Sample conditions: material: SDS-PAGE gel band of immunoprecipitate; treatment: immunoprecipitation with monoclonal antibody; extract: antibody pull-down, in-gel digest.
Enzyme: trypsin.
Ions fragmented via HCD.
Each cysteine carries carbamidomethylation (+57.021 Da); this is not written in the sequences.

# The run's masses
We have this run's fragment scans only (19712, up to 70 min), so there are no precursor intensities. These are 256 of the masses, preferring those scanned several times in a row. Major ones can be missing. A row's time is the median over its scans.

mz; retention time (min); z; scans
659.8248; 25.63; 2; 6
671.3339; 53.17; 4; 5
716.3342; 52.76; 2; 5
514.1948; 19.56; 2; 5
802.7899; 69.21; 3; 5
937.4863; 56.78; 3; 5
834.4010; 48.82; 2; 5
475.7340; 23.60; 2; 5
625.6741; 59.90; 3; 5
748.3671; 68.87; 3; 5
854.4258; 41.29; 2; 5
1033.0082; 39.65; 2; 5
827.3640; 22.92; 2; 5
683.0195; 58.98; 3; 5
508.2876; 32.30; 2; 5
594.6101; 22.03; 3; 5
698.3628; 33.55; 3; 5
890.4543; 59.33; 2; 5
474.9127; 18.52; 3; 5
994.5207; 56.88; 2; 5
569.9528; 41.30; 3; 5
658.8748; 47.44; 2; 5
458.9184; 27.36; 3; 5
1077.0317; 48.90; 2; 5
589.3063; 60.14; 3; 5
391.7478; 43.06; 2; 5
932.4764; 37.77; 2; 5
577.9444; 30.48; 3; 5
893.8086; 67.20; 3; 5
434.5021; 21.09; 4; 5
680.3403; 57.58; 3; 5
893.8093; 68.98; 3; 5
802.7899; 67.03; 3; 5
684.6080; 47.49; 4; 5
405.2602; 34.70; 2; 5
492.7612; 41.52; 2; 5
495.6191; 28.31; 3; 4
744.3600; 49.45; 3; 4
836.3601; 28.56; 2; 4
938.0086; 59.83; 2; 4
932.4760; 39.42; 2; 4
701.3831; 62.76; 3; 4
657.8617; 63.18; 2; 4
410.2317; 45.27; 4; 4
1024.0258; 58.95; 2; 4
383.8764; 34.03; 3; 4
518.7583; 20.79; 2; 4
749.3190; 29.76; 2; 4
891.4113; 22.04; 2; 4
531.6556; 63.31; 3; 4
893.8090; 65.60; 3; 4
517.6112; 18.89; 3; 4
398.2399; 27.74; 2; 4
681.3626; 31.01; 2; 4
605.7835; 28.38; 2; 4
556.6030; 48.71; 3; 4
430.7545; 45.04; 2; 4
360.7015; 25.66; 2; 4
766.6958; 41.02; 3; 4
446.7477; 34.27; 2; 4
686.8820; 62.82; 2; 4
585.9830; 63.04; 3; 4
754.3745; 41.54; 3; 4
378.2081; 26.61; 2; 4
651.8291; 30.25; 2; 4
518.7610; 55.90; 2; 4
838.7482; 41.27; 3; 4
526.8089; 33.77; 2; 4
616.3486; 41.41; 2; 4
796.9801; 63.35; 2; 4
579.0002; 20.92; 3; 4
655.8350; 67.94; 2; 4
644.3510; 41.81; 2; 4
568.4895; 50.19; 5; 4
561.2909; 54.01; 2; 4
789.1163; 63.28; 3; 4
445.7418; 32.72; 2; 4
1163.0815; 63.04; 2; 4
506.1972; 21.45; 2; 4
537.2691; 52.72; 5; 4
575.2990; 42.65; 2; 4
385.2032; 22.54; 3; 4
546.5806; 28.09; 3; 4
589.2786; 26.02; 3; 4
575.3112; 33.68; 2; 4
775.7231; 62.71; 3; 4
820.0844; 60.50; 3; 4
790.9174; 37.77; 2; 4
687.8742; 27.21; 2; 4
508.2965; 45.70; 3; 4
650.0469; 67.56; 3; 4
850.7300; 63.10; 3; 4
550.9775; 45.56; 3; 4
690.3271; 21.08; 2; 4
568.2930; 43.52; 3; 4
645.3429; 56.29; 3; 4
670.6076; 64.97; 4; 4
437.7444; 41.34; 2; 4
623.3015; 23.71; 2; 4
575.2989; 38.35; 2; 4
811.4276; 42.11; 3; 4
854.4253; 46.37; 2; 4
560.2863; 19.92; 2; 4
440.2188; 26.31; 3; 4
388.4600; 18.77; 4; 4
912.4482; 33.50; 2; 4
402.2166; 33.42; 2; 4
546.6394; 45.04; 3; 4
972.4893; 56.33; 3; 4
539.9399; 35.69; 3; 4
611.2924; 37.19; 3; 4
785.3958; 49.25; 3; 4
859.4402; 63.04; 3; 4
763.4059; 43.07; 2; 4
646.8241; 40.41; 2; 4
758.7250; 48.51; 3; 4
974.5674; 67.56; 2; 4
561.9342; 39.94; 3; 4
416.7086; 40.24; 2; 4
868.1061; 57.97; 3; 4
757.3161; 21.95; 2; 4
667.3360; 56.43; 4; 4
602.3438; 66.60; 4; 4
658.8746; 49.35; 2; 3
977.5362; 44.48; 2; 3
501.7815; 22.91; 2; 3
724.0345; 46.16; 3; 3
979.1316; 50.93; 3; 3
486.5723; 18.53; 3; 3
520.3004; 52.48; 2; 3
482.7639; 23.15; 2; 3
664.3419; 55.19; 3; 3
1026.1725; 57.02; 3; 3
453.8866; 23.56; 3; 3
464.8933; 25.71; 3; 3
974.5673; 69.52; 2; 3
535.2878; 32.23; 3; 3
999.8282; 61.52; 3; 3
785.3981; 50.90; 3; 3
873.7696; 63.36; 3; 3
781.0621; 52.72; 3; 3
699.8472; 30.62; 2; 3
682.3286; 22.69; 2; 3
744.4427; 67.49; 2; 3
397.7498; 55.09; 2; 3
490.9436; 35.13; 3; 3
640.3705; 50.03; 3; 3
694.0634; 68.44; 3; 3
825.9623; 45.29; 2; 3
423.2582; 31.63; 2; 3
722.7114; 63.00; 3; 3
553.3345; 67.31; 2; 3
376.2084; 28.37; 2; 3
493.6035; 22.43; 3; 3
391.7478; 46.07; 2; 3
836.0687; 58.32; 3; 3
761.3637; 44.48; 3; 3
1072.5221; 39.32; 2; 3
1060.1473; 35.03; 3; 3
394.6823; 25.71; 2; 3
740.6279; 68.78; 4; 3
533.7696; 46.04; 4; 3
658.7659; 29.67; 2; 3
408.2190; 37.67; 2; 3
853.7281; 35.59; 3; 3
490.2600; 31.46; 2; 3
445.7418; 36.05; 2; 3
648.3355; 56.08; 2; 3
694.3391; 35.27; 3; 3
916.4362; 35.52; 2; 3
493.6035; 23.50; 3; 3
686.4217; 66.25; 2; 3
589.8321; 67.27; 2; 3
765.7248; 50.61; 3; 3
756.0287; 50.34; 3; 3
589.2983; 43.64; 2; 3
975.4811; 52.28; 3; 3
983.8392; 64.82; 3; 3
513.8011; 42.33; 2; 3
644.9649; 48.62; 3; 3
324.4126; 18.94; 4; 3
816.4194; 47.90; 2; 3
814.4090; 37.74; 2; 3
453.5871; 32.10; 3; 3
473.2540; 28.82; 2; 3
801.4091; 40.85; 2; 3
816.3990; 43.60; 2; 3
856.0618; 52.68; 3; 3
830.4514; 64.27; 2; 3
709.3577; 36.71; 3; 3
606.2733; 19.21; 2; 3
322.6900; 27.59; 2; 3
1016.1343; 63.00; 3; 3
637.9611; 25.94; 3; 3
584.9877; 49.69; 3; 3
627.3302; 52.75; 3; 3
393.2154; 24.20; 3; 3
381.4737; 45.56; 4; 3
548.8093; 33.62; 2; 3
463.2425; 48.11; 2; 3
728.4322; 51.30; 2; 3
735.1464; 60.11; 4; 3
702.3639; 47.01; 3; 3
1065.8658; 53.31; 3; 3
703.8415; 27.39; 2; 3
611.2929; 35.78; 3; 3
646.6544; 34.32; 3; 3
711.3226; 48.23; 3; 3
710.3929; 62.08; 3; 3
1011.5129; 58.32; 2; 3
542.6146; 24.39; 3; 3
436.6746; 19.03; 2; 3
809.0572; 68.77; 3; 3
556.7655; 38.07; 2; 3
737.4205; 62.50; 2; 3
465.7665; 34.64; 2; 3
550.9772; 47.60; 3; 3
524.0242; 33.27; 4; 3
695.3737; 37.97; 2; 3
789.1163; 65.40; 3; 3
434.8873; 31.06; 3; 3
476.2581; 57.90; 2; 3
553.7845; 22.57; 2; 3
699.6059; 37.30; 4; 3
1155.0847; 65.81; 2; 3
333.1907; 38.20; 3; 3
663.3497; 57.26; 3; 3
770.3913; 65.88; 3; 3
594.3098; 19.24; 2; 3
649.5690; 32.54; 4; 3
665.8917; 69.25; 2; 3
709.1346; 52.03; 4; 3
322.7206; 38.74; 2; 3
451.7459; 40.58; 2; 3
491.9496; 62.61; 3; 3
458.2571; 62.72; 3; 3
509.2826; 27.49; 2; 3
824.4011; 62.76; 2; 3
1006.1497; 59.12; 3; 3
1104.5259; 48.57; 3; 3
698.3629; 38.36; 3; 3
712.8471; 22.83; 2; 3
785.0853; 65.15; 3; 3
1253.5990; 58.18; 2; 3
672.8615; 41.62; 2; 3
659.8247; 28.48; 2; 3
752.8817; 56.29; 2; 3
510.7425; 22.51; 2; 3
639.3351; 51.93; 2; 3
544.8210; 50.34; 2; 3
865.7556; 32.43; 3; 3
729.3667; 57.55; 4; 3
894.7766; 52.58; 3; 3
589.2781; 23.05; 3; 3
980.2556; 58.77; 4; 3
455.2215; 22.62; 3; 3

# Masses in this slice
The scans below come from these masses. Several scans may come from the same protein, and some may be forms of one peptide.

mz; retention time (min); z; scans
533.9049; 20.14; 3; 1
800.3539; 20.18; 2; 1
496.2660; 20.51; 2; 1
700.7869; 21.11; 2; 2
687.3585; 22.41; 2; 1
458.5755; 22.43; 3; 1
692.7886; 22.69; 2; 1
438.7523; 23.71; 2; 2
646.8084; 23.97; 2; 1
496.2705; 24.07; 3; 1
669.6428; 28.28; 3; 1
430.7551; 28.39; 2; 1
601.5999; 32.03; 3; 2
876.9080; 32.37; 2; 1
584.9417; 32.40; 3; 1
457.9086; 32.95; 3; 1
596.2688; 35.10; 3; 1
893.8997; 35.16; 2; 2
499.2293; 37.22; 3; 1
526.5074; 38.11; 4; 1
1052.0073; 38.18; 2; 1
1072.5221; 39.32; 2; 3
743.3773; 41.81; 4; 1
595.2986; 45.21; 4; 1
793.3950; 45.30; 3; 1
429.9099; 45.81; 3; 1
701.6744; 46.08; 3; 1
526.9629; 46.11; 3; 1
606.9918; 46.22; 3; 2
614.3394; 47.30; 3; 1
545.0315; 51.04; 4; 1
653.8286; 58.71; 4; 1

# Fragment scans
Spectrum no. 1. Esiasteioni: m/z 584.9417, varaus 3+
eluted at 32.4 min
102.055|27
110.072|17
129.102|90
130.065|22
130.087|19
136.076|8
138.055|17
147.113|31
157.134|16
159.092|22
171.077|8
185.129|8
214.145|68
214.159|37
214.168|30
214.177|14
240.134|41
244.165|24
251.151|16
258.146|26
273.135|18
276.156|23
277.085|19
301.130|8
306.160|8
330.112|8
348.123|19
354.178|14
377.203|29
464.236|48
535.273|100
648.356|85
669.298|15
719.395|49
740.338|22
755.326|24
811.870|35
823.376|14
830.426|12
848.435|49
Annotation: y1 = 147.113 | y2 = 276.156 | y3 = 377.203 | y4 = 464.236 | y5 = 535.273 | y6 = 648.356 | y7 = 719.395 | y8 = 848.435 | b2 = 258.146 | y1-H2O = 129.102 | y1-NH3 = 130.087 | y8-H2O = 830.426 | b2-H2O = 240.134 | b3-H2O = 354.178 | b5-H2O = 669.298 | b6-H2O = 740.338 | a1 = 102.055 | internal-AL-CO = 157.134 | internal-AL = 185.129 | internal-NW-CO = 273.135 | internal-M(+15.99)E = 277.085 | internal-NW = 301.130 | internal-EAM(+15.99)-H2O = 330.112 | internal-EAM(+15.99) = 348.123 | Imm-W = 159.092
Best match: EKNWEAM(+15.99)EALASTEK [almost certain]

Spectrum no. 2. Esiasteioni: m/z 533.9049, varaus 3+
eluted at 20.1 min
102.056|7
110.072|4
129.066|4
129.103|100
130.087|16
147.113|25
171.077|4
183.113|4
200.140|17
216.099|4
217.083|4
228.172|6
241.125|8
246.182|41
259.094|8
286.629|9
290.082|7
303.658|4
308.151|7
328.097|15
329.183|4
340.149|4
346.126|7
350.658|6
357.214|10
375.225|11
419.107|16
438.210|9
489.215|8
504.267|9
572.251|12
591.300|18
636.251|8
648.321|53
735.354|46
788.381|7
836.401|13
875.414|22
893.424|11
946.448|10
Annotation: y1 = 147.113 | y2 = 246.182 | y3 = 375.225 | y4 = 504.267 | y5 = 591.300 | y6 = 648.321 | y7 = 735.354 | y8 = 836.401 | y9 = 893.424 | b2 = 200.140 | b3 = 329.183 | b4 = 489.215 | b5 = 636.251 | y1-H2O = 129.103 | y1-NH3 = 130.087 | y2-H2O = 228.172 | y3-H2O = 357.214 | y9-H2O = 875.414 | y9-H2O^2+ = 438.210 | y10-H2O = 946.448 | b2-NH3 = 183.113 | b5-CH4SO = 572.251 | internal-AG = 129.066 | internal-SE = 217.083 | internal-EE = 259.094 | internal-EC = 290.082 | internal-SEE = 346.126 | Imm-E = 102.056
Best match: AKECM(+15.99)AGTSGSEEVK [almost certain]

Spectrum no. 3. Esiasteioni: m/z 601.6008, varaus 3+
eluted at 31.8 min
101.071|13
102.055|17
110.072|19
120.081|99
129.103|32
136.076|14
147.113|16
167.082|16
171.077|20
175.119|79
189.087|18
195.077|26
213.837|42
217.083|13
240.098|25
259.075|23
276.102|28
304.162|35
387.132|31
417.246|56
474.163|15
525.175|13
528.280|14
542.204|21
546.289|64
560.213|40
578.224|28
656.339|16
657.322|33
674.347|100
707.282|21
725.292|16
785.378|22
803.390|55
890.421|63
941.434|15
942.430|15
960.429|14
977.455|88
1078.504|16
Annotation: y1 = 175.119 | y2 = 304.162 | y3 = 417.246 | y4 = 546.289 | y5 = 674.347 | y6 = 803.390 | y7 = 890.421 | y8 = 977.455 | y9 = 1078.504 | b2 = 276.102 | b5 = 578.224 | b6 = 725.292 | y4-H2O = 528.280 | y5-H2O = 656.339 | y5-NH3 = 657.322 | y6-H2O = 785.378 | y8-NH3 = 960.429 | b2-NH3 = 259.075 | b3-NH3 = 387.132 | b4-NH3 = 474.163 | b5-H2O = 560.213 | b6-H2O = 707.282 | a1 = 101.071 | internal-TS-H2O = 171.077 | internal-TS = 189.087 | internal-SE = 217.083 | Imm-E = 102.055 | Imm-F = 120.081
Best match: QM(+15.99)QSSFTSSEQELER [almost certain]

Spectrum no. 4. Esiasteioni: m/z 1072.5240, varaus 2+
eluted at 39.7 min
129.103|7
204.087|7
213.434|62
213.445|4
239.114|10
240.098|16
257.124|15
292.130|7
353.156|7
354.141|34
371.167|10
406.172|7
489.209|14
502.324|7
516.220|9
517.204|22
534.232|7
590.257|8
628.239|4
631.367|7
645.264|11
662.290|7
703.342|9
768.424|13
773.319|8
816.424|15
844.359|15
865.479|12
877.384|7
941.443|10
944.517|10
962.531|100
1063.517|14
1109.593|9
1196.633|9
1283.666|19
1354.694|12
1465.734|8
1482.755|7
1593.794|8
Annotation: y4 = 502.324 | y5 = 631.367 | y6 = 768.424 | y7 = 865.479 | y8 = 962.531 | y9 = 1109.593 | y10 = 1196.633 | y11 = 1283.666 | y12 = 1354.694 | y13 = 1482.755 | b2 = 257.124 | b3 = 371.167 | b4 = 534.232 | b5 = 662.290 | y1-H2O = 129.103 | y8-H2O = 944.517 | y13-NH3 = 1465.734 | y14-NH3 = 1593.794 | b2-H2O = 239.114 | b2-NH3 = 240.098 | b3-H2O = 353.156 | b3-NH3 = 354.141 | b4-H2O = 516.220 | b4-NH3 = 517.204 | b5-NH3 = 645.264 | b6-NH3 = 773.319 | b7-NH3 = 844.359 | b15-H2O^2+ = 877.384 | p-H2O^2+ = 1063.517 | internal-YQ = 292.130 | internal-QNY = 406.172 | internal-PPHEE = 590.257 | internal-PPHEEL = 703.342
Best match: QQNYQQASSFPPHEELLK [almost certain]

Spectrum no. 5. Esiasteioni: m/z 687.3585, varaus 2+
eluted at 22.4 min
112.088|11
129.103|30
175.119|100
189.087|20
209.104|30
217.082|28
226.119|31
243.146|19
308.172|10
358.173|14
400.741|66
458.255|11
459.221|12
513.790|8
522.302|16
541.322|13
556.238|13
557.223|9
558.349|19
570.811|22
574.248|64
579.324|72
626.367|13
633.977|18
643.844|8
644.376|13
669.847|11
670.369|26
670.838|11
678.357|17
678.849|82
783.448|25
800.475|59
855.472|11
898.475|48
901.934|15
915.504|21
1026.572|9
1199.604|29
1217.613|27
Annotation: y1 = 175.119 | y4 = 558.349 | y6 = 800.475 | y6^2+ = 400.741 | y7 = 915.504 | y7^2+ = 458.255 | y8^2+ = 522.302 | y9^2+ = 579.324 | y10^2+ = 643.844 | b2 = 217.082 | b4 = 459.221 | b5 = 574.248 | b10 = 1199.604 | y4-NH3 = 541.322 | y5-NH3 = 670.369 | y6-NH3 = 783.448 | y7-NH3 = 898.475 | y8-NH3 = 1026.572 | y8-NH3^2+ = 513.790 | y9-NH3^2+ = 570.811 | b5-H2O = 556.238 | b5-NH3 = 557.223 | a2 = 189.087 | p-H2O^2+ = 678.357 | p-NH3^2+ = 678.849 | internal-NK = 243.146 | internal-NKD = 358.173 | Imm-R-NH3 = 112.088
Best match: SENKDIENLRR [almost certain]

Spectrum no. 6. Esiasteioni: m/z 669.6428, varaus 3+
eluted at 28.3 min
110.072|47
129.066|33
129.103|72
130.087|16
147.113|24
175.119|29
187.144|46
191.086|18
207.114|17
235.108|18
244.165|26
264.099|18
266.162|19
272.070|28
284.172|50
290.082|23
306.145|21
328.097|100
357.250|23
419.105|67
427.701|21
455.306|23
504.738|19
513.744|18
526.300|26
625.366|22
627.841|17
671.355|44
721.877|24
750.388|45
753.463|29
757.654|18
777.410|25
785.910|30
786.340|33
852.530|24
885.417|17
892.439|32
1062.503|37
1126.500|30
Annotation: y1 = 147.113 | y2 = 284.172 | y3^2+ = 207.114 | y4 = 526.300 | y5 = 625.366 | y6 = 753.463 | y7 = 852.530 | y11^2+ = 627.841 | y12^2+ = 671.355 | y13^2+ = 721.877 | y14^2+ = 750.388 | y15^2+ = 785.910 | b2 = 290.082 | y1-H2O = 129.103 | y1-NH3 = 130.087 | y2-H2O = 266.162 | b2-H2O = 272.070 | b3-H2O = 419.105 | internal-AG = 129.066 | Imm-H = 110.072
Best match: ECM(+15.99)AGTSGSEEVKVLEHK [almost certain]

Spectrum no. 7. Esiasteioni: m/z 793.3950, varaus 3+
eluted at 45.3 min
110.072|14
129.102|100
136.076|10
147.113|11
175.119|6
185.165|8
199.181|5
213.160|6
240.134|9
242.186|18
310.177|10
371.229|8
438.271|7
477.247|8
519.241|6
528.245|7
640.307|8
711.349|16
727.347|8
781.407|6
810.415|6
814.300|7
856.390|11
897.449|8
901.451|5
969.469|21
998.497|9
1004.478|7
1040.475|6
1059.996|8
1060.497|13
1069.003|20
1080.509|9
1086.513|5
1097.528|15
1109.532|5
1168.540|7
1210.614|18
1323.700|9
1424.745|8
Annotation: y1 = 147.113 | y2 = 310.177 | y3 = 438.271 | y5 = 727.347 | y6 = 856.390 | y7 = 969.469 | y8 = 1097.528 | y9 = 1210.614 | y10 = 1323.700 | y11 = 1424.745 | y12^2+ = 781.407 | y16^2+ = 1004.478 | y17^2+ = 1069.003 | b2 = 242.186 | b3 = 371.229 | b9^2+ = 528.245 | y1-H2O = 129.102 | y8-NH3 = 1080.509 | y17-H2O^2+ = 1059.996 | y17-NH3^2+ = 1060.497 | b9-H2O^2+ = 519.241 | Imm-H = 110.072 | Imm-Y = 136.076
Best match: LKEADEMHTLLQLECEKYK [almost certain]

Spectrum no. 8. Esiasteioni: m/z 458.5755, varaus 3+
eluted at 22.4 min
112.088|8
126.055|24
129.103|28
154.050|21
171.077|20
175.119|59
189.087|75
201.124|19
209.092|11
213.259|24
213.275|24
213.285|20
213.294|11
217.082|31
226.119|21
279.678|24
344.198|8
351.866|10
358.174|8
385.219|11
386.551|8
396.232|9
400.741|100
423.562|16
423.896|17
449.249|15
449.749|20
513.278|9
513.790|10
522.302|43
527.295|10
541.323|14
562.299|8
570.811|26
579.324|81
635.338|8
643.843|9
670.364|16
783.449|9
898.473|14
The same neutral mass as scan 5, at another charge and at about the same time. Recurring here: that scan's b2, y1, y6^2+, y8^2+, y9^2+ and y10^2+.
Annotation: y1 = 175.119 | y4^2+ = 279.678 | y5^2+ = 344.198 | y6^2+ = 400.741 | y8^2+ = 522.302 | y9^2+ = 579.324 | y9^3+ = 386.551 | y10^2+ = 643.843 | b2 = 217.082 | y4-NH3 = 541.323 | y5-NH3 = 670.364 | y6-NH3 = 783.449 | y7-NH3 = 898.473 | y7-H2O^2+ = 449.249 | y8-NH3^2+ = 513.790 | y9-NH3^2+ = 570.811 | y10-NH3^2+ = 635.338 | a2 = 189.087 | internal-NKD = 358.174 | internal-ENLR = 513.278 | Imm-R-NH3 = 112.088
Best match: SENKDIENLRR [almost certain]

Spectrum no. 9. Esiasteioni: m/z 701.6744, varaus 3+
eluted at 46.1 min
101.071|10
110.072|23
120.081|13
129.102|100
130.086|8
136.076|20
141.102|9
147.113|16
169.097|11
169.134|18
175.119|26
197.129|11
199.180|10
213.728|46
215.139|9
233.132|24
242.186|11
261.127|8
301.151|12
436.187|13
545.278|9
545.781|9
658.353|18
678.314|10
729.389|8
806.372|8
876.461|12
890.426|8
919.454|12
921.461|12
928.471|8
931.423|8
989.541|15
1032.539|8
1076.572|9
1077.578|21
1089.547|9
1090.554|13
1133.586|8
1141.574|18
Compared with scan 7, the neutral mass is about 275.16 Da lighter. Shared peaks include that scan's b2 and y1. Moved by the same mass, divided by the ion's charge: scan 7's y17^2+ to 931.423 (y15^2+ here).
Annotation: y1 = 147.113 | y3 = 436.187 | y5 = 678.314 | y6 = 806.372 | y7 = 919.454 | y8 = 1032.539 | y9 = 1133.586 | y15^2+ = 931.423 | b2 = 242.186 | y1-H2O = 129.102 | y1-NH3 = 130.086 | Imm-Q = 101.071 | Imm-H = 110.072
Best match: LKEADEM(+15.99)HTLLQLECEK [almost certain]

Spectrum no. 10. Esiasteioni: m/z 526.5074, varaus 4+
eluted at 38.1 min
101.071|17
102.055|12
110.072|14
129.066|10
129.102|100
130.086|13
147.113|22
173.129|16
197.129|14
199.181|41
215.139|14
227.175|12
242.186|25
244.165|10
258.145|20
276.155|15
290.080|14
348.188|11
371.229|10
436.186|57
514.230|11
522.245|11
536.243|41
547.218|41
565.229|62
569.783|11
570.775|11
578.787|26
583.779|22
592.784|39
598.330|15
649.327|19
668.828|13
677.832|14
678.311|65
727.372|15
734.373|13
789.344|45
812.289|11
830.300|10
Same neutral mass as scan 9, in a different charge state, but 8 min earlier. Shared peaks include scan 9's b2, y1, y3 and y5.
Annotation: y1 = 147.113 | y2 = 276.155 | y3 = 436.186 | y4 = 565.229 | y5 = 678.311 | b2 = 242.186 | b3 = 371.229 | b9^2+ = 536.243 | b10^2+ = 592.784 | b11^2+ = 649.327 | y1-H2O = 129.102 | y1-NH3 = 130.086 | y2-H2O = 258.145 | y4-H2O = 547.218 | y6-NH3 = 789.344 | b10-H2O^2+ = 583.779 | internal-TL-H2O = 197.129 | internal-LL-CO = 199.181 | internal-TL = 215.139 | internal-LL = 227.175 | internal-EC = 290.080 | Imm-Q = 101.071 | Imm-E = 102.055 | Imm-H = 110.072
Best match: LKEADEM(+15.99)HTLLQLECEK [almost certain]

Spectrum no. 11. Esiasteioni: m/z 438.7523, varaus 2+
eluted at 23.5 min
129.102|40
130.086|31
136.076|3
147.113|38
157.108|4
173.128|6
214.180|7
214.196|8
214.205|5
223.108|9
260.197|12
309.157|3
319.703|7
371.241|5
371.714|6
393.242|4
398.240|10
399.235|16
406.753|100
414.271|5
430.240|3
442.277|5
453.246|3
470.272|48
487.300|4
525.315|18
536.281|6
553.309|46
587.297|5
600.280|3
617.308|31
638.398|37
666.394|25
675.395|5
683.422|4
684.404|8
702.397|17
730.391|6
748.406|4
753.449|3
Annotation: y1 = 147.113 | y2 = 260.197 | b3 = 399.235 | b4 = 470.272 | b5 = 617.308 | b5^2+ = 309.157 | b6 = 730.391 | y1-H2O = 129.102 | y1-NH3 = 130.086 | y4-CH4SO = 414.271 | b4-NH3 = 453.246 | b5-CH4SO = 553.309 | b5-NH3 = 600.280 | b6-CH4SO = 666.394 | a3 = 371.241 | a4 = 442.277 | a6 = 702.397 | p-CH4SO^2+ = 406.753 | p-NH3^2+ = 430.240
Best match: RLEAM(+15.99)LK [almost certain]

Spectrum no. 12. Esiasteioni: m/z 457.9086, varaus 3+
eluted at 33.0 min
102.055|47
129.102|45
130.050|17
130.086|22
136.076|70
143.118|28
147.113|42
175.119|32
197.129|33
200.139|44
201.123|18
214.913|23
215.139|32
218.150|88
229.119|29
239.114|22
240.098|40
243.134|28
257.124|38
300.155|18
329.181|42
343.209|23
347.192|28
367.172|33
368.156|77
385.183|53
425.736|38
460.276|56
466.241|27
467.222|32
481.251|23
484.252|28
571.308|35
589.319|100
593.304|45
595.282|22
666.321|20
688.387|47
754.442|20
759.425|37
Annotation: y1 = 147.113 | y2 = 218.150 | y3 = 347.192 | y4 = 460.276 | y5 = 589.319 | y6 = 688.387 | y7 = 759.425 | b2 = 257.124 | b3 = 385.183 | b4 = 484.252 | y1-H2O = 129.102 | y1-NH3 = 130.086 | y2-H2O = 200.139 | y2-NH3 = 201.123 | y3-H2O = 329.181 | y5-H2O = 571.308 | b2-H2O = 239.114 | b2-NH3 = 240.098 | b3-H2O = 367.172 | b3-NH3 = 368.156 | b4-H2O = 466.241 | b4-NH3 = 467.222 | b5-H2O = 595.282 | b6-H2O = 666.321 | internal-EL-CO = 215.139 | internal-VE = 229.119 | internal-EL = 243.134 | internal-VEA = 300.155 | Imm-E = 102.055
Best match: QQQVEAVELEAK [almost certain]

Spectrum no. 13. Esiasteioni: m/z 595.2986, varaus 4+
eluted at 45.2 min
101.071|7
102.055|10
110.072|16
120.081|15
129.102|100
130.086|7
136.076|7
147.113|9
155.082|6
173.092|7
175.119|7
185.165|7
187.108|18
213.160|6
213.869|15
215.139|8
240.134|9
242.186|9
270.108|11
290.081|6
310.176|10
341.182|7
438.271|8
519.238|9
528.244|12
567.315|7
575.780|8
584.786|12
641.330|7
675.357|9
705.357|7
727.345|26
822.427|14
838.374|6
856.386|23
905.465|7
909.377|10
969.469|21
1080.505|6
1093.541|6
Same neutral mass as scan 7, at another charge and at about the same time. Shared peaks include scan 7's b2, b9^2+, y1, y2, y3, y5, y6 and y7.
Annotation: y1 = 147.113 | y2 = 310.176 | y3 = 438.271 | y4 = 567.315 | y5 = 727.345 | y6 = 856.386 | y7 = 969.469 | b2 = 242.186 | b9^2+ = 528.244 | b10^2+ = 584.786 | b11^2+ = 641.330 | b12^2+ = 705.357 | y1-H2O = 129.102 | y1-NH3 = 130.086 | y6-H2O = 838.374 | y8-NH3 = 1080.505 | b9-H2O^2+ = 519.238 | b10-H2O^2+ = 575.780 | internal-TL = 215.139 | internal-EC = 290.081 | Imm-Q = 101.071 | Imm-E = 102.055 | Imm-H = 110.072 | Imm-Y = 136.076
Best match: LKEADEMHTLLQLECEKYK [almost certain]

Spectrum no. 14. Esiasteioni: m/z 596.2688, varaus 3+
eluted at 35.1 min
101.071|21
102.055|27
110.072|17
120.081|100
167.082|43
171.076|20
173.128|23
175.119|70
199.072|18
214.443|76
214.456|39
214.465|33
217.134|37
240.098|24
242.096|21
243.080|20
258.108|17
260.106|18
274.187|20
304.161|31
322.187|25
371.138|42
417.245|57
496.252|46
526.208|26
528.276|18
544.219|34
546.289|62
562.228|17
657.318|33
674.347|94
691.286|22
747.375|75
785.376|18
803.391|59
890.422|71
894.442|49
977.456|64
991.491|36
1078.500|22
Against scan 3, the neutral mass is about 16.00 Da lighter. Shared peaks include scan 3's y2, y3, y4, y5, y6, y7, y8 and y9. Shifted by that mass: that scan's b2 to 260.106, b5 to 562.228.
Annotation: y1 = 175.119 | y2 = 304.161 | y3 = 417.245 | y4 = 546.289 | y5 = 674.347 | y6 = 803.391 | y7 = 890.422 | y8 = 977.456 | y9 = 1078.500 | b2 = 260.106 | b5 = 562.228 | y4-H2O = 528.276 | y5-NH3 = 657.318 | y6-H2O = 785.376 | b2-H2O = 242.096 | b2-NH3 = 243.080 | b3-NH3 = 371.138 | b5-H2O = 544.219 | b6-H2O = 691.286 | a1 = 101.071 | internal-EQ-H2O = 240.098 | internal-EQ = 258.108 | Imm-E = 102.055 | Imm-F = 120.081
Best match: QMQSSFTSSEQELER [almost certain]

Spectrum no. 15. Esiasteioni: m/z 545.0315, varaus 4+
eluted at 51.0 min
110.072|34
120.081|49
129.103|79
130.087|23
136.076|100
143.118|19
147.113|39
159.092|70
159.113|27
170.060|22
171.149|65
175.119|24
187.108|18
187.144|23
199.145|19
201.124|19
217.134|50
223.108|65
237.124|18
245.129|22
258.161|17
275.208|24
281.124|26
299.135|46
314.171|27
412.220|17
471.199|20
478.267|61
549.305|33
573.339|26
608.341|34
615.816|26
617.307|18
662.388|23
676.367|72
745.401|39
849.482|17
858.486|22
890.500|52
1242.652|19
Annotation: y1 = 147.113 | y2 = 275.208 | y5 = 608.341 | y6 = 745.401 | y7 = 858.486 | y10^2+ = 615.816 | b2 = 187.108 | y1-H2O = 129.103 | y1-NH3 = 130.087 | a2 = 159.113 | internal-PSN-H2O = 281.124 | internal-PSN = 299.135 | internal-PSNL = 412.220 | internal-HGFE = 471.199 | Imm-H = 110.072 | Imm-F = 120.081 | Imm-Y = 136.076 | Imm-W = 159.092
Best match: VSVPSNLSYGEWLHGFEKK [highly likely]
Likely co-fragmented peptide: VVDLLAPYAK [z=2] - b2 = 199.145 | b3 = 314.171 | y4 = 478.267 | y5 = 549.305 | y6 = 662.388 | y8 = 890.500

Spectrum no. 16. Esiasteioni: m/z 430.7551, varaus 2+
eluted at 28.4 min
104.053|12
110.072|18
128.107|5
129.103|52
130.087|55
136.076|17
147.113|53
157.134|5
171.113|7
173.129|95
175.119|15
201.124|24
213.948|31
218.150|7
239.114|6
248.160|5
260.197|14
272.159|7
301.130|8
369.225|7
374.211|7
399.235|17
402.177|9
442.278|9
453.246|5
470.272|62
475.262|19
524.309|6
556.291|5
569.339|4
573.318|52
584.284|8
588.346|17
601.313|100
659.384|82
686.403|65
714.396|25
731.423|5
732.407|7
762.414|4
Compared with scan 11, the neutral mass is about 15.99 Da lighter. The peaks in common include that scan's b3, b4, y1 and y2. Shifted by that mass: that scan's b5 to 601.313, b6 to 714.396.
Annotation: y1 = 147.113 | y2 = 260.197 | b3 = 399.235 | b4 = 470.272 | b5 = 601.313 | b6 = 714.396 | y1-H2O = 129.103 | y1-NH3 = 130.087 | y3-NH3 = 374.211 | b4-NH3 = 453.246 | b5-NH3 = 584.284 | a4 = 442.278 | a5 = 573.318 | a6 = 686.403 | Imm-M = 104.053
Best match: RLEAMLK [highly likely]

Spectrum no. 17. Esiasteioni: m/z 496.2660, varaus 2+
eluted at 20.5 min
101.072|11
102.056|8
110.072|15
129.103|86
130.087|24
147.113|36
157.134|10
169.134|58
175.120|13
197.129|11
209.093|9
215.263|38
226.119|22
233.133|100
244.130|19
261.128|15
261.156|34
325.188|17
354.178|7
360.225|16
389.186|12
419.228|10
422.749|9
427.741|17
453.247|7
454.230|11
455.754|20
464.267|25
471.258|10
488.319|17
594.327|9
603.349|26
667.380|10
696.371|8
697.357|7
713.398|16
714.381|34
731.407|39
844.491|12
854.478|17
Annotation: y1 = 147.113 | y2 = 261.156 | y3 = 360.225 | y4 = 488.319 | y5 = 603.349 | y6 = 731.407 | y7 = 844.491 | y7^2+ = 422.749 | b2 = 261.128 | b3 = 389.186 | y1-H2O = 129.103 | y1-NH3 = 130.087 | y2-NH3 = 244.130 | y6-H2O = 713.398 | y6-NH3 = 714.381 | b2-CH4SO = 197.129 | b3-CH4SO = 325.188 | b6-CH4SO = 667.380 | a2 = 233.133 | p-CH4SO^2+ = 464.267 | internal-QDKV = 471.258 | Imm-Q = 101.072
Best match: M(+15.99)LQDKVNK [almost certain]

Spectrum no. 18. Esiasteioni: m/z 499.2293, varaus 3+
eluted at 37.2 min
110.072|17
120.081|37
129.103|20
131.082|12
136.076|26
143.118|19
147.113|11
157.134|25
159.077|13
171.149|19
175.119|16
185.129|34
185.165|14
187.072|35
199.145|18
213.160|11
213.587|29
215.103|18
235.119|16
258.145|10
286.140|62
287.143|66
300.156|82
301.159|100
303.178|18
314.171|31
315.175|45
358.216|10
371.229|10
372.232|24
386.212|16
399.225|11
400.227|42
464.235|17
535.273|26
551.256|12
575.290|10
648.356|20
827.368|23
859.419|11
Relative to scan 1, this peptide measures about 257.14 Da lighter. Recurring here: scan 1's y1, y4, y5 and y6.
Annotation: y1 = 147.113 | y4 = 464.235 | y5 = 535.273 | y6 = 648.356 | y1-H2O = 129.103 | y2-H2O = 258.145
Best match: NWEAM(+15.99)EALASTEK [highly likely]

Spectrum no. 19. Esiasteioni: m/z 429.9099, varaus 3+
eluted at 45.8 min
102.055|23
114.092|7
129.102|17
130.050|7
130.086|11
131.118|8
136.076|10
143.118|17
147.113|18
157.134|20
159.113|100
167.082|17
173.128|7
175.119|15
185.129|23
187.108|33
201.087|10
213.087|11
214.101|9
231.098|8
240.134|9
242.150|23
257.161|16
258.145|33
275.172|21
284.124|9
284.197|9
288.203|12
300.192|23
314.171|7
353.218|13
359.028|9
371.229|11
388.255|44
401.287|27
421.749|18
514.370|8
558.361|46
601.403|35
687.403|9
Annotation: y1 = 147.113 | y2 = 275.172 | y3 = 388.255 | y5 = 558.361 | y6 = 687.403 | b2 = 187.108 | b3 = 300.192 | b4 = 371.229 | y1-H2O = 129.102 | y1-NH3 = 130.086 | y2-H2O = 257.161 | y2-NH3 = 258.145 | b4-H2O = 353.218 | a2 = 159.113 | internal-LA-CO = 157.134 | internal-LA = 185.129 | internal-AE = 201.087 | internal-ET-H2O = 213.087 | internal-ET = 231.098 | internal-LQ = 242.150 | internal-VLA = 284.197 | internal-LAE = 314.171 | Imm-E = 102.055
Best match: SVLAETEGILQK [almost certain]

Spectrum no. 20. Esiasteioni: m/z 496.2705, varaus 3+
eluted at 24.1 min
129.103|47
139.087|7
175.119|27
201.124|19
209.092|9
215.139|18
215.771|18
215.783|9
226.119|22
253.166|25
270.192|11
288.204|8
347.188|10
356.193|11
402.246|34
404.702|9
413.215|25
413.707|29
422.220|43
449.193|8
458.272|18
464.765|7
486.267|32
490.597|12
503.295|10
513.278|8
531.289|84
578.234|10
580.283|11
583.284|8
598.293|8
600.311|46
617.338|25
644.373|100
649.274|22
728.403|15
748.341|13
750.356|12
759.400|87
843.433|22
Annotation: y1 = 175.119 | y2 = 288.204 | y3 = 402.246 | y4 = 531.289 | y5 = 644.373 | y6 = 759.400 | b2 = 270.192 | b4 = 486.267 | b5 = 600.311 | b6 = 728.403 | b7 = 843.433 | b7^2+ = 422.220 | y4-H2O = 513.278 | b2-NH3 = 253.166 | b5-NH3 = 583.284 | b6-NH3^2+ = 356.193 | b7-H2O^2+ = 413.215 | b7-NH3^2+ = 413.707 | a4 = 458.272 | p-NH3^3+ = 490.597
Best match: LRSENKDIENLR [almost certain]

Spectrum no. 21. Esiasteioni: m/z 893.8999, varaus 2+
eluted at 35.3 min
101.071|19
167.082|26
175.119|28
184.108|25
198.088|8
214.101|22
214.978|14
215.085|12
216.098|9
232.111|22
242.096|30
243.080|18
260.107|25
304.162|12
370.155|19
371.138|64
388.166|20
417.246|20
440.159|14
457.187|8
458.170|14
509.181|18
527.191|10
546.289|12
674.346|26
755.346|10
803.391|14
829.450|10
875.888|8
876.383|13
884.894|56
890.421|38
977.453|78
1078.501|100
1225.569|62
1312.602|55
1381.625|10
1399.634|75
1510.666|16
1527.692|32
The same neutral mass as scan 14, in a different charge state and at about the same time. Shared peaks include that scan's y2, y3, y4, y5, y6, y7, y8 and y9.
Annotation: y1 = 175.119 | y2 = 304.162 | y3 = 417.246 | y4 = 546.289 | y5 = 674.346 | y6 = 803.391 | y7 = 890.421 | y8 = 977.453 | y9 = 1078.501 | y10 = 1225.569 | y11 = 1312.602 | y12 = 1399.634 | y13 = 1527.692 | b2 = 260.107 | b3 = 388.166 | y12-H2O = 1381.625 | y13-NH3 = 1510.666 | y13-H2O^2+ = 755.346 | b2-H2O = 242.096 | b2-NH3 = 243.080 | b3-H2O = 370.155 | b3-NH3 = 371.138 | b4-H2O = 457.187 | b4-NH3 = 458.170 | a1 = 101.071 | a2 = 232.111 | p-H2O^2+ = 884.894 | internal-QS-H2O = 198.088 | internal-QS = 216.098
Best match: QMQSSFTSSEQELER [almost certain]

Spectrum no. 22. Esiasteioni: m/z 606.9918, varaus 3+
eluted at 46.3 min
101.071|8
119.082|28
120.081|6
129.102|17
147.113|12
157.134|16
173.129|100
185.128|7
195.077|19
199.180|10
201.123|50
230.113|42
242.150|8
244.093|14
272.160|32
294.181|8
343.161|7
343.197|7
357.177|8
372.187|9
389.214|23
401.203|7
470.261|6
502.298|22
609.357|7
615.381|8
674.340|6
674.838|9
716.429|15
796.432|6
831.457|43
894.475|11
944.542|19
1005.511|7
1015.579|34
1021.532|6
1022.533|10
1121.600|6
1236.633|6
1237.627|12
Annotation: y1 = 147.113 | y2 = 294.181 | y8 = 1021.532 | b2 = 230.113 | b3 = 343.197 | y1-H2O = 129.102 | Imm-Q = 101.071 | Imm-F = 120.081
Best match: TQLLQDVQDENKLFK [highly likely]

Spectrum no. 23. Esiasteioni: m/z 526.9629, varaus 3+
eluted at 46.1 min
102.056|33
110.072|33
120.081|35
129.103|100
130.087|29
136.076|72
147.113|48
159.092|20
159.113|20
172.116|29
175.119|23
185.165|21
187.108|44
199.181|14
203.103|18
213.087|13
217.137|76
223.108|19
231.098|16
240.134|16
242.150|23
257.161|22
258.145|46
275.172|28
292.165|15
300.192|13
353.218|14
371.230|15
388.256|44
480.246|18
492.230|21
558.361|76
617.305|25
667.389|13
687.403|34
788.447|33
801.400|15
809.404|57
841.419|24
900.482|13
Compared with scan 19, this peptide measures about 291.16 Da heavier. Recurring here: that scan's y1, y2, y3, y5 and y6.
Annotation: y1 = 147.113 | y2 = 275.172 | y3 = 388.256 | y5 = 558.361 | y6 = 687.403 | y7 = 788.447 | b2 = 292.165 | y1-H2O = 129.103 | y1-NH3 = 130.087 | y2-H2O = 257.161 | y2-NH3 = 258.145 | y3-NH3 = 371.230 | internal-SVL = 300.192 | Imm-E = 102.056 | Imm-Y = 136.076
Best match: YKSVLAETEGILQK [almost certain]

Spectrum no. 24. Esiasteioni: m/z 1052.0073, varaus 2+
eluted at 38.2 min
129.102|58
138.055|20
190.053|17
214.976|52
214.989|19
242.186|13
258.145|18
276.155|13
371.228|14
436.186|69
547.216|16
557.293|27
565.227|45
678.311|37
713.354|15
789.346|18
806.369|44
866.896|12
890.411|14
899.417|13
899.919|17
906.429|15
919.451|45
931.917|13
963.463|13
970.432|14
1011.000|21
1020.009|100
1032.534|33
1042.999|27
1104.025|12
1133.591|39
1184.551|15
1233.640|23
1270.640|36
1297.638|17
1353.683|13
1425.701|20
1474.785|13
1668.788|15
Same neutral mass as scan 10, in a different charge state and at about the same time. Shared peaks include scan 10's b2, b3, y2, y3, y4 and y5.
Annotation: y2 = 276.155 | y3 = 436.186 | y4 = 565.227 | y5 = 678.311 | y6 = 806.369 | y7 = 919.451 | y8 = 1032.534 | y9 = 1133.591 | y10 = 1270.640 | y14^2+ = 866.896 | b2 = 242.186 | b3 = 371.228 | b5 = 557.293 | b8 = 970.432 | b10 = 1184.551 | b11 = 1297.638 | b12 = 1425.701 | b12^2+ = 713.354 | y1-H2O = 129.102 | y2-H2O = 258.145 | y4-H2O = 547.216 | y6-NH3 = 789.346 | y11-CH4SO = 1353.683 | y14-CH4SO = 1668.788 | b8-CH4SO = 906.429 | b11-CH4SO = 1233.640 | b13-CH4SO = 1474.785 | p-CH4SO^2+ = 1020.009 | p-H2O^2+ = 1042.999
Best match: LKEADEM(+15.99)HTLLQLECEK [almost certain]

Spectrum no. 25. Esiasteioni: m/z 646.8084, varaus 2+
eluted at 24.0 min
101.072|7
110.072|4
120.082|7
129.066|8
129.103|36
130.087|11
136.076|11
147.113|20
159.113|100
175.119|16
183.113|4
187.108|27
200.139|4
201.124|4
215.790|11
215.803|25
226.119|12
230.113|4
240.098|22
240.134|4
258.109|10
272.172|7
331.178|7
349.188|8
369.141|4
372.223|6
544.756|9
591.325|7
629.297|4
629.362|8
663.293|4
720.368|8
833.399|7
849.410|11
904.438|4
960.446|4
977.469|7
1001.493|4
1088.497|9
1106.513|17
Annotation: y1 = 147.113 | y2 = 349.188 | y4 = 591.325 | y5 = 720.368 | y6 = 849.410 | y7 = 977.469 | y8 = 1106.513 | b2 = 187.108 | y1-H2O = 129.103 | y1-NH3 = 130.087 | y2-H2O = 331.178 | y7-NH3 = 960.446 | y8-H2O = 1088.497 | y8-H2O^2+ = 544.756 | a2 = 159.113 | internal-EQ-CO = 230.113 | internal-EQ-H2O = 240.098 | internal-EQ = 258.109 | Imm-Q = 101.072
Best match: SVEQEENKW(+15.99)K [highly likely]

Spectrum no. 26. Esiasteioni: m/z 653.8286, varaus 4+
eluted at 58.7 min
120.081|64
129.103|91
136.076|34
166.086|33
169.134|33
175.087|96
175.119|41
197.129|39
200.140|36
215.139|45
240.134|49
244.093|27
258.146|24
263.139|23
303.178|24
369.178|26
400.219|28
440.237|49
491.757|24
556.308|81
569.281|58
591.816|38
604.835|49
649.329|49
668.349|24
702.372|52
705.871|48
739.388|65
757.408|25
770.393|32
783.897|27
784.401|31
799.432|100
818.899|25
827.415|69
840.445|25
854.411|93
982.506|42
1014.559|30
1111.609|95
Annotation: y1 = 175.119 | y2 = 303.178 | y3 = 440.237 | y4 = 569.281 | y5 = 668.349 | y6 = 739.388 | y7 = 854.411 | y8 = 982.506 | y8^2+ = 491.757 | y10^2+ = 591.816 | y11^2+ = 649.329 | y12^2+ = 705.871 | y13^2+ = 770.393 | y14^2+ = 827.415 | b2 = 258.146 | b7 = 757.408 | y14-NH3^2+ = 818.899 | b2-H2O = 240.134 | b3-H2O = 369.178 | internal-NE = 244.093
Best match: EKEISGLW(+15.99)NELDSLKDAVEHQR [highly likely]

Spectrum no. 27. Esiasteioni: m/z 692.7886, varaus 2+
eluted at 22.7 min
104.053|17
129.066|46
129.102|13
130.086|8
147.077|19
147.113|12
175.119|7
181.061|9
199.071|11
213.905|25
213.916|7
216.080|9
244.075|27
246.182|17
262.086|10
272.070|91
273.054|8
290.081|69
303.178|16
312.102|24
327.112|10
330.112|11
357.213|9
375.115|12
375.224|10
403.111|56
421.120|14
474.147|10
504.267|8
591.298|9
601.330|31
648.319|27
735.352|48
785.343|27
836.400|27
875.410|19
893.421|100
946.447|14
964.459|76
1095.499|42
Against scan 2, the neutral mass is about 215.13 Da lighter. Recurring here: scan 2's y2, y3, y4, y5, y6, y7, y8 and y9. Shifted by that mass: scan 2's b5 to 421.120 (b3 here).
Annotation: y1 = 147.113 | y2 = 246.182 | y3 = 375.224 | y4 = 504.267 | y5 = 591.298 | y6 = 648.319 | y7 = 735.352 | y8 = 836.400 | y9 = 893.421 | y10 = 964.459 | y11 = 1095.499 | b2 = 290.081 | b3 = 421.120 | y1-H2O = 129.102 | y1-NH3 = 130.086 | y3-H2O = 357.213 | y9-H2O = 875.410 | y10-H2O = 946.447 | b2-H2O = 272.070 | b3-H2O = 403.111 | b4-H2O = 474.147 | a2 = 262.086 | internal-AG = 129.066 | Imm-M = 104.053
Best match: ECMAGTSGSEEVK [almost certain]

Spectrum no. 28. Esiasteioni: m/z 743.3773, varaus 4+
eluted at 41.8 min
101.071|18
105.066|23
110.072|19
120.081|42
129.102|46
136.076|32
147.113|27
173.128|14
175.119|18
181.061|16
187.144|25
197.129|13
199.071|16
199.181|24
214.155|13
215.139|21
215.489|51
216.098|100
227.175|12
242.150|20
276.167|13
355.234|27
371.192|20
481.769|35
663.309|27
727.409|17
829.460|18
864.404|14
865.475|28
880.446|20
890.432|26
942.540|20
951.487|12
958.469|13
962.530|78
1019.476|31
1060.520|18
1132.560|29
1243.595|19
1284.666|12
Annotation: y1 = 147.113 | y3^2+ = 187.144 | y7 = 865.475 | y8 = 962.530 | y8^2+ = 481.769 | b2 = 216.098 | y1-H2O = 129.102 | b2-NH3 = 199.071 | internal-QIE = 371.192 | Imm-Q = 101.071 | Imm-H = 110.072 | Imm-F = 120.081 | Imm-Y = 136.076
Best match: SQIEQLKQQNYQQASSFPPHEELLK [about even]

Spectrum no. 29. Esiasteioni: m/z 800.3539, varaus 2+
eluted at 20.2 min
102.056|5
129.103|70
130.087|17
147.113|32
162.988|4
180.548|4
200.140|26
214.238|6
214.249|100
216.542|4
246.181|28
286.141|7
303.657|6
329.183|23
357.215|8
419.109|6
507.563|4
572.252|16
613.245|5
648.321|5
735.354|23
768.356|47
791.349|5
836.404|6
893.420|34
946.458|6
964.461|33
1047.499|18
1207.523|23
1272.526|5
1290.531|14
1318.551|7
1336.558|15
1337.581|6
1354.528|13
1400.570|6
Same neutral mass as scan 2, in a different charge state and at about the same time. Shared peaks include scan 2's b2, b3, y1, y2, y6, y7, y8 and y9.
Annotation: y1 = 147.113 | y2 = 246.181 | y6 = 648.321 | y7 = 735.354 | y8 = 836.404 | y9 = 893.420 | y10 = 964.461 | y13 = 1400.570 | b2 = 200.140 | b3 = 329.183 | b12^2+ = 613.245 | b13 = 1354.528 | y1-H2O = 129.103 | y1-NH3 = 130.087 | y3-H2O = 357.215 | y10-H2O = 946.458 | y11-CH4SO = 1047.499 | y12-CH4SO = 1207.523 | b5-CH4SO = 572.252 | b13-CH4SO = 1290.531 | p-CH4SO^2+ = 768.356 | p-H2O^2+ = 791.349 | Imm-E = 102.056
Best match: AKECM(+15.99)AGTSGSEEVK [almost certain]

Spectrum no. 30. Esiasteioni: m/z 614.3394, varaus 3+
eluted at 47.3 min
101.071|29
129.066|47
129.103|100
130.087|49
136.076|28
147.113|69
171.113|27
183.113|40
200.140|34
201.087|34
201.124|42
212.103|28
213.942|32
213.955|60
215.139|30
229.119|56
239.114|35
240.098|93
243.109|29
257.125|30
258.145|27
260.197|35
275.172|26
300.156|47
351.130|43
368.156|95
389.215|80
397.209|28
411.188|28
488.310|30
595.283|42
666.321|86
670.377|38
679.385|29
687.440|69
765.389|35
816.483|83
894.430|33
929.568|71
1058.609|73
Compared with scan 12, this peptide measures about 469.29 Da heavier. The peaks in common include scan 12's b2 and y1. Moved by the same mass: scan 12's y2 to 687.440 (y6 here), y3 to 816.483 (y7 here), y4 to 929.568 (y8 here), y5 to 1058.609 (y9 here).
Annotation: y1 = 147.113 | y2 = 260.197 | y4 = 488.310 | y6 = 687.440 | y7 = 816.483 | y8 = 929.568 | y9 = 1058.609 | y12^2+ = 679.385 | b2 = 257.125 | y1-H2O = 129.103 | y1-NH3 = 130.087 | y12-H2O^2+ = 670.377 | b2-H2O = 239.114 | b2-NH3 = 240.098 | b3-NH3 = 368.156 | b5-H2O = 595.283 | b6-H2O = 666.321 | b7-H2O = 765.389 | b8-H2O = 894.430 | a1 = 101.071 | internal-AV = 171.113 | internal-AK = 200.140 | internal-EA = 201.087 | internal-VE-CO = 201.124 | internal-VE = 229.119 | internal-KE = 258.145 | internal-VEA = 300.156
Best match: QQQVEAVELEAKEVLK [almost certain]

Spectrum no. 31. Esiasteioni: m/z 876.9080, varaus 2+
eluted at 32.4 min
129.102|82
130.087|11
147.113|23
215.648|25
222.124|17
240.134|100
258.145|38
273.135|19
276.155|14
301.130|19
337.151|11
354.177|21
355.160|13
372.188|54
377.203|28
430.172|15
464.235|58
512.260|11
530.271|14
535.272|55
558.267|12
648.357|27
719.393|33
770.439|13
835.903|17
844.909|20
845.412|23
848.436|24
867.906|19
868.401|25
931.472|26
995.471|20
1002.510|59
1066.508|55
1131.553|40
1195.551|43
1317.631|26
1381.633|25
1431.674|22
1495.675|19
Same neutral mass as scan 1, at another charge and at about the same time. Shared peaks include that scan's y1, y2, y3, y4, y5, y6, y7 and y8.
Annotation: y1 = 147.113 | y2 = 276.155 | y3 = 377.203 | y4 = 464.235 | y5 = 535.272 | y6 = 648.357 | y7 = 719.393 | y8 = 848.436 | y9 = 995.471 | y10 = 1066.508 | y11 = 1195.551 | y12 = 1381.633 | y13 = 1495.675 | b2 = 258.145 | b3 = 372.188 | b4 = 558.267 | y1-H2O = 129.102 | y1-NH3 = 130.087 | y9-CH4SO = 931.472 | y10-CH4SO = 1002.510 | y11-CH4SO = 1131.553 | y12-CH4SO = 1317.631 | y13-CH4SO = 1431.674 | b2-H2O = 240.134 | b3-H2O = 354.177 | b3-NH3 = 355.160 | a4 = 530.271 | p-CH4SO^2+ = 844.909 | p-H2O^2+ = 867.906 | p-NH3^2+ = 868.401 | internal-NW-CO = 273.135 | internal-NW = 301.130 | internal-NWE = 430.172 | p-CH4SO^2+ isotope = 845.412
Best match: EKNWEAM(+15.99)EALASTEK [almost certain]

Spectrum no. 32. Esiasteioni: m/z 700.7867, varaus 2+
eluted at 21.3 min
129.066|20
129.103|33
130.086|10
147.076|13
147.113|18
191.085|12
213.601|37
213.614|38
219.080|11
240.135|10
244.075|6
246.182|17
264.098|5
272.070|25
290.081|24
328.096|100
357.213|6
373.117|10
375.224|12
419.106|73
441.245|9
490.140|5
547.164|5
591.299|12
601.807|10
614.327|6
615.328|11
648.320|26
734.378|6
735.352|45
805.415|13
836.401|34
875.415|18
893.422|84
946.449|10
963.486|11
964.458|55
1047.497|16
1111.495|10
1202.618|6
Against scan 27, the neutral mass is about 16.00 Da heavier. Recurring here: scan 27's y2, y3, y5, y6, y7, y8, y9 and y10. Moved by the same mass: that scan's y11 to 1111.495.
Annotation: y1 = 147.113 | y2 = 246.182 | y3 = 375.224 | y5 = 591.299 | y6 = 648.320 | y7 = 735.352 | y8 = 836.401 | y9 = 893.422 | y10 = 964.458 | y11 = 1111.495 | b2 = 290.081 | y1-H2O = 129.103 | y1-NH3 = 130.086 | y3-H2O = 357.213 | y9-H2O = 875.415 | y10-H2O = 946.449 | y11-CH4SO = 1047.497 | b2-H2O = 272.070 | b3-CH4SO = 373.117 | b3-H2O = 419.106 | b4-H2O = 490.140 | b5-H2O = 547.164 | internal-AG = 129.066 | internal-M(+15.99)A-CO = 191.085 | internal-M(+15.99)A = 219.080
Best match: ECM(+15.99)AGTSGSEEVK [almost certain]

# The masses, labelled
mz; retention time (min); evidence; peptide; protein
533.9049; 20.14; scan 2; AKECM(+15.99)AGTSGSEEVK; KTN1
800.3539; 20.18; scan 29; AKECM(+15.99)AGTSGSEEVK; KTN1
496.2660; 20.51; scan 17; M(+15.99)LQDKVNK; KTN1
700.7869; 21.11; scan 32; ECM(+15.99)AGTSGSEEVK; KTN1
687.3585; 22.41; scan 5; SENKDIENLRR; KTN1
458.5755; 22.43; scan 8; SENKDIENLRR; KTN1
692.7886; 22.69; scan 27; ECMAGTSGSEEVK; KTN1
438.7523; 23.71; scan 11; RLEAM(+15.99)LK; KTN1
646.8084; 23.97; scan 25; SVEQEENKW(+15.99)K; KTN1
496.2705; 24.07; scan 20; LRSENKDIENLR; KTN1
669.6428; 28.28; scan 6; ECM(+15.99)AGTSGSEEVKVLEHK; KTN1
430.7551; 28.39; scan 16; RLEAMLK; KTN1
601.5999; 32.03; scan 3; QM(+15.99)QSSFTSSEQELER; KTN1
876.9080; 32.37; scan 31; EKNWEAM(+15.99)EALASTEK; KTN1
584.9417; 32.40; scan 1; EKNWEAM(+15.99)EALASTEK; KTN1
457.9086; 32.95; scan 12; QQQVEAVELEAK; KTN1
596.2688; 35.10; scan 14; QMQSSFTSSEQELER; KTN1
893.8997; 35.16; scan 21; QMQSSFTSSEQELER; KTN1
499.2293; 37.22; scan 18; NWEAM(+15.99)EALASTEK; KTN1
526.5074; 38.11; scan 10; LKEADEM(+15.99)HTLLQLECEK; KTN1
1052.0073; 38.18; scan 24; LKEADEM(+15.99)HTLLQLECEK; KTN1
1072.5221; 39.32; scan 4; QQNYQQASSFPPHEELLK; KTN1
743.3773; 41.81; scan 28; SQIEQLKQQNYQQASSFPPHEELLK (uncertain); KTN1, if the peptide is right
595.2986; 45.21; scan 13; LKEADEMHTLLQLECEKYK; KTN1
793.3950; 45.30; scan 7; LKEADEMHTLLQLECEKYK; KTN1
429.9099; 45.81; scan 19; SVLAETEGILQK; KTN1
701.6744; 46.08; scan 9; LKEADEM(+15.99)HTLLQLECEK; KTN1
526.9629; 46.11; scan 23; YKSVLAETEGILQK; KTN1
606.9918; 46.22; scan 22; TQLLQDVQDENKLFK; KTN1
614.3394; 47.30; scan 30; QQQVEAVELEAKEVLK; KTN1
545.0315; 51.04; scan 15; VSVPSNLSYGEWLHGFEKK; KTN1
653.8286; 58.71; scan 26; EKEISGLW(+15.99)NELDSLKDAVEHQR; KTN1

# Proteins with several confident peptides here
- Scans 1, 2, 3, 4, 5, 6, 7, 8, 9, 10, 11, 12, 13, 14, 15, 16, 17, 18, 19, 20, 21, 22, 23, 24, 25, 26, 27, 29, 30, 31 and 32: 21 peptides of Kinectin (KTN1, Q86UP2, Homo sapiens). These scans cover residues 944-950, 960-974, 982-999, 1005-1026, 1034-1056, 1062-1077, 1083-1152, 1156-1165 and 1177-1204 of its 1357 residues. Scan 28 may belong here too.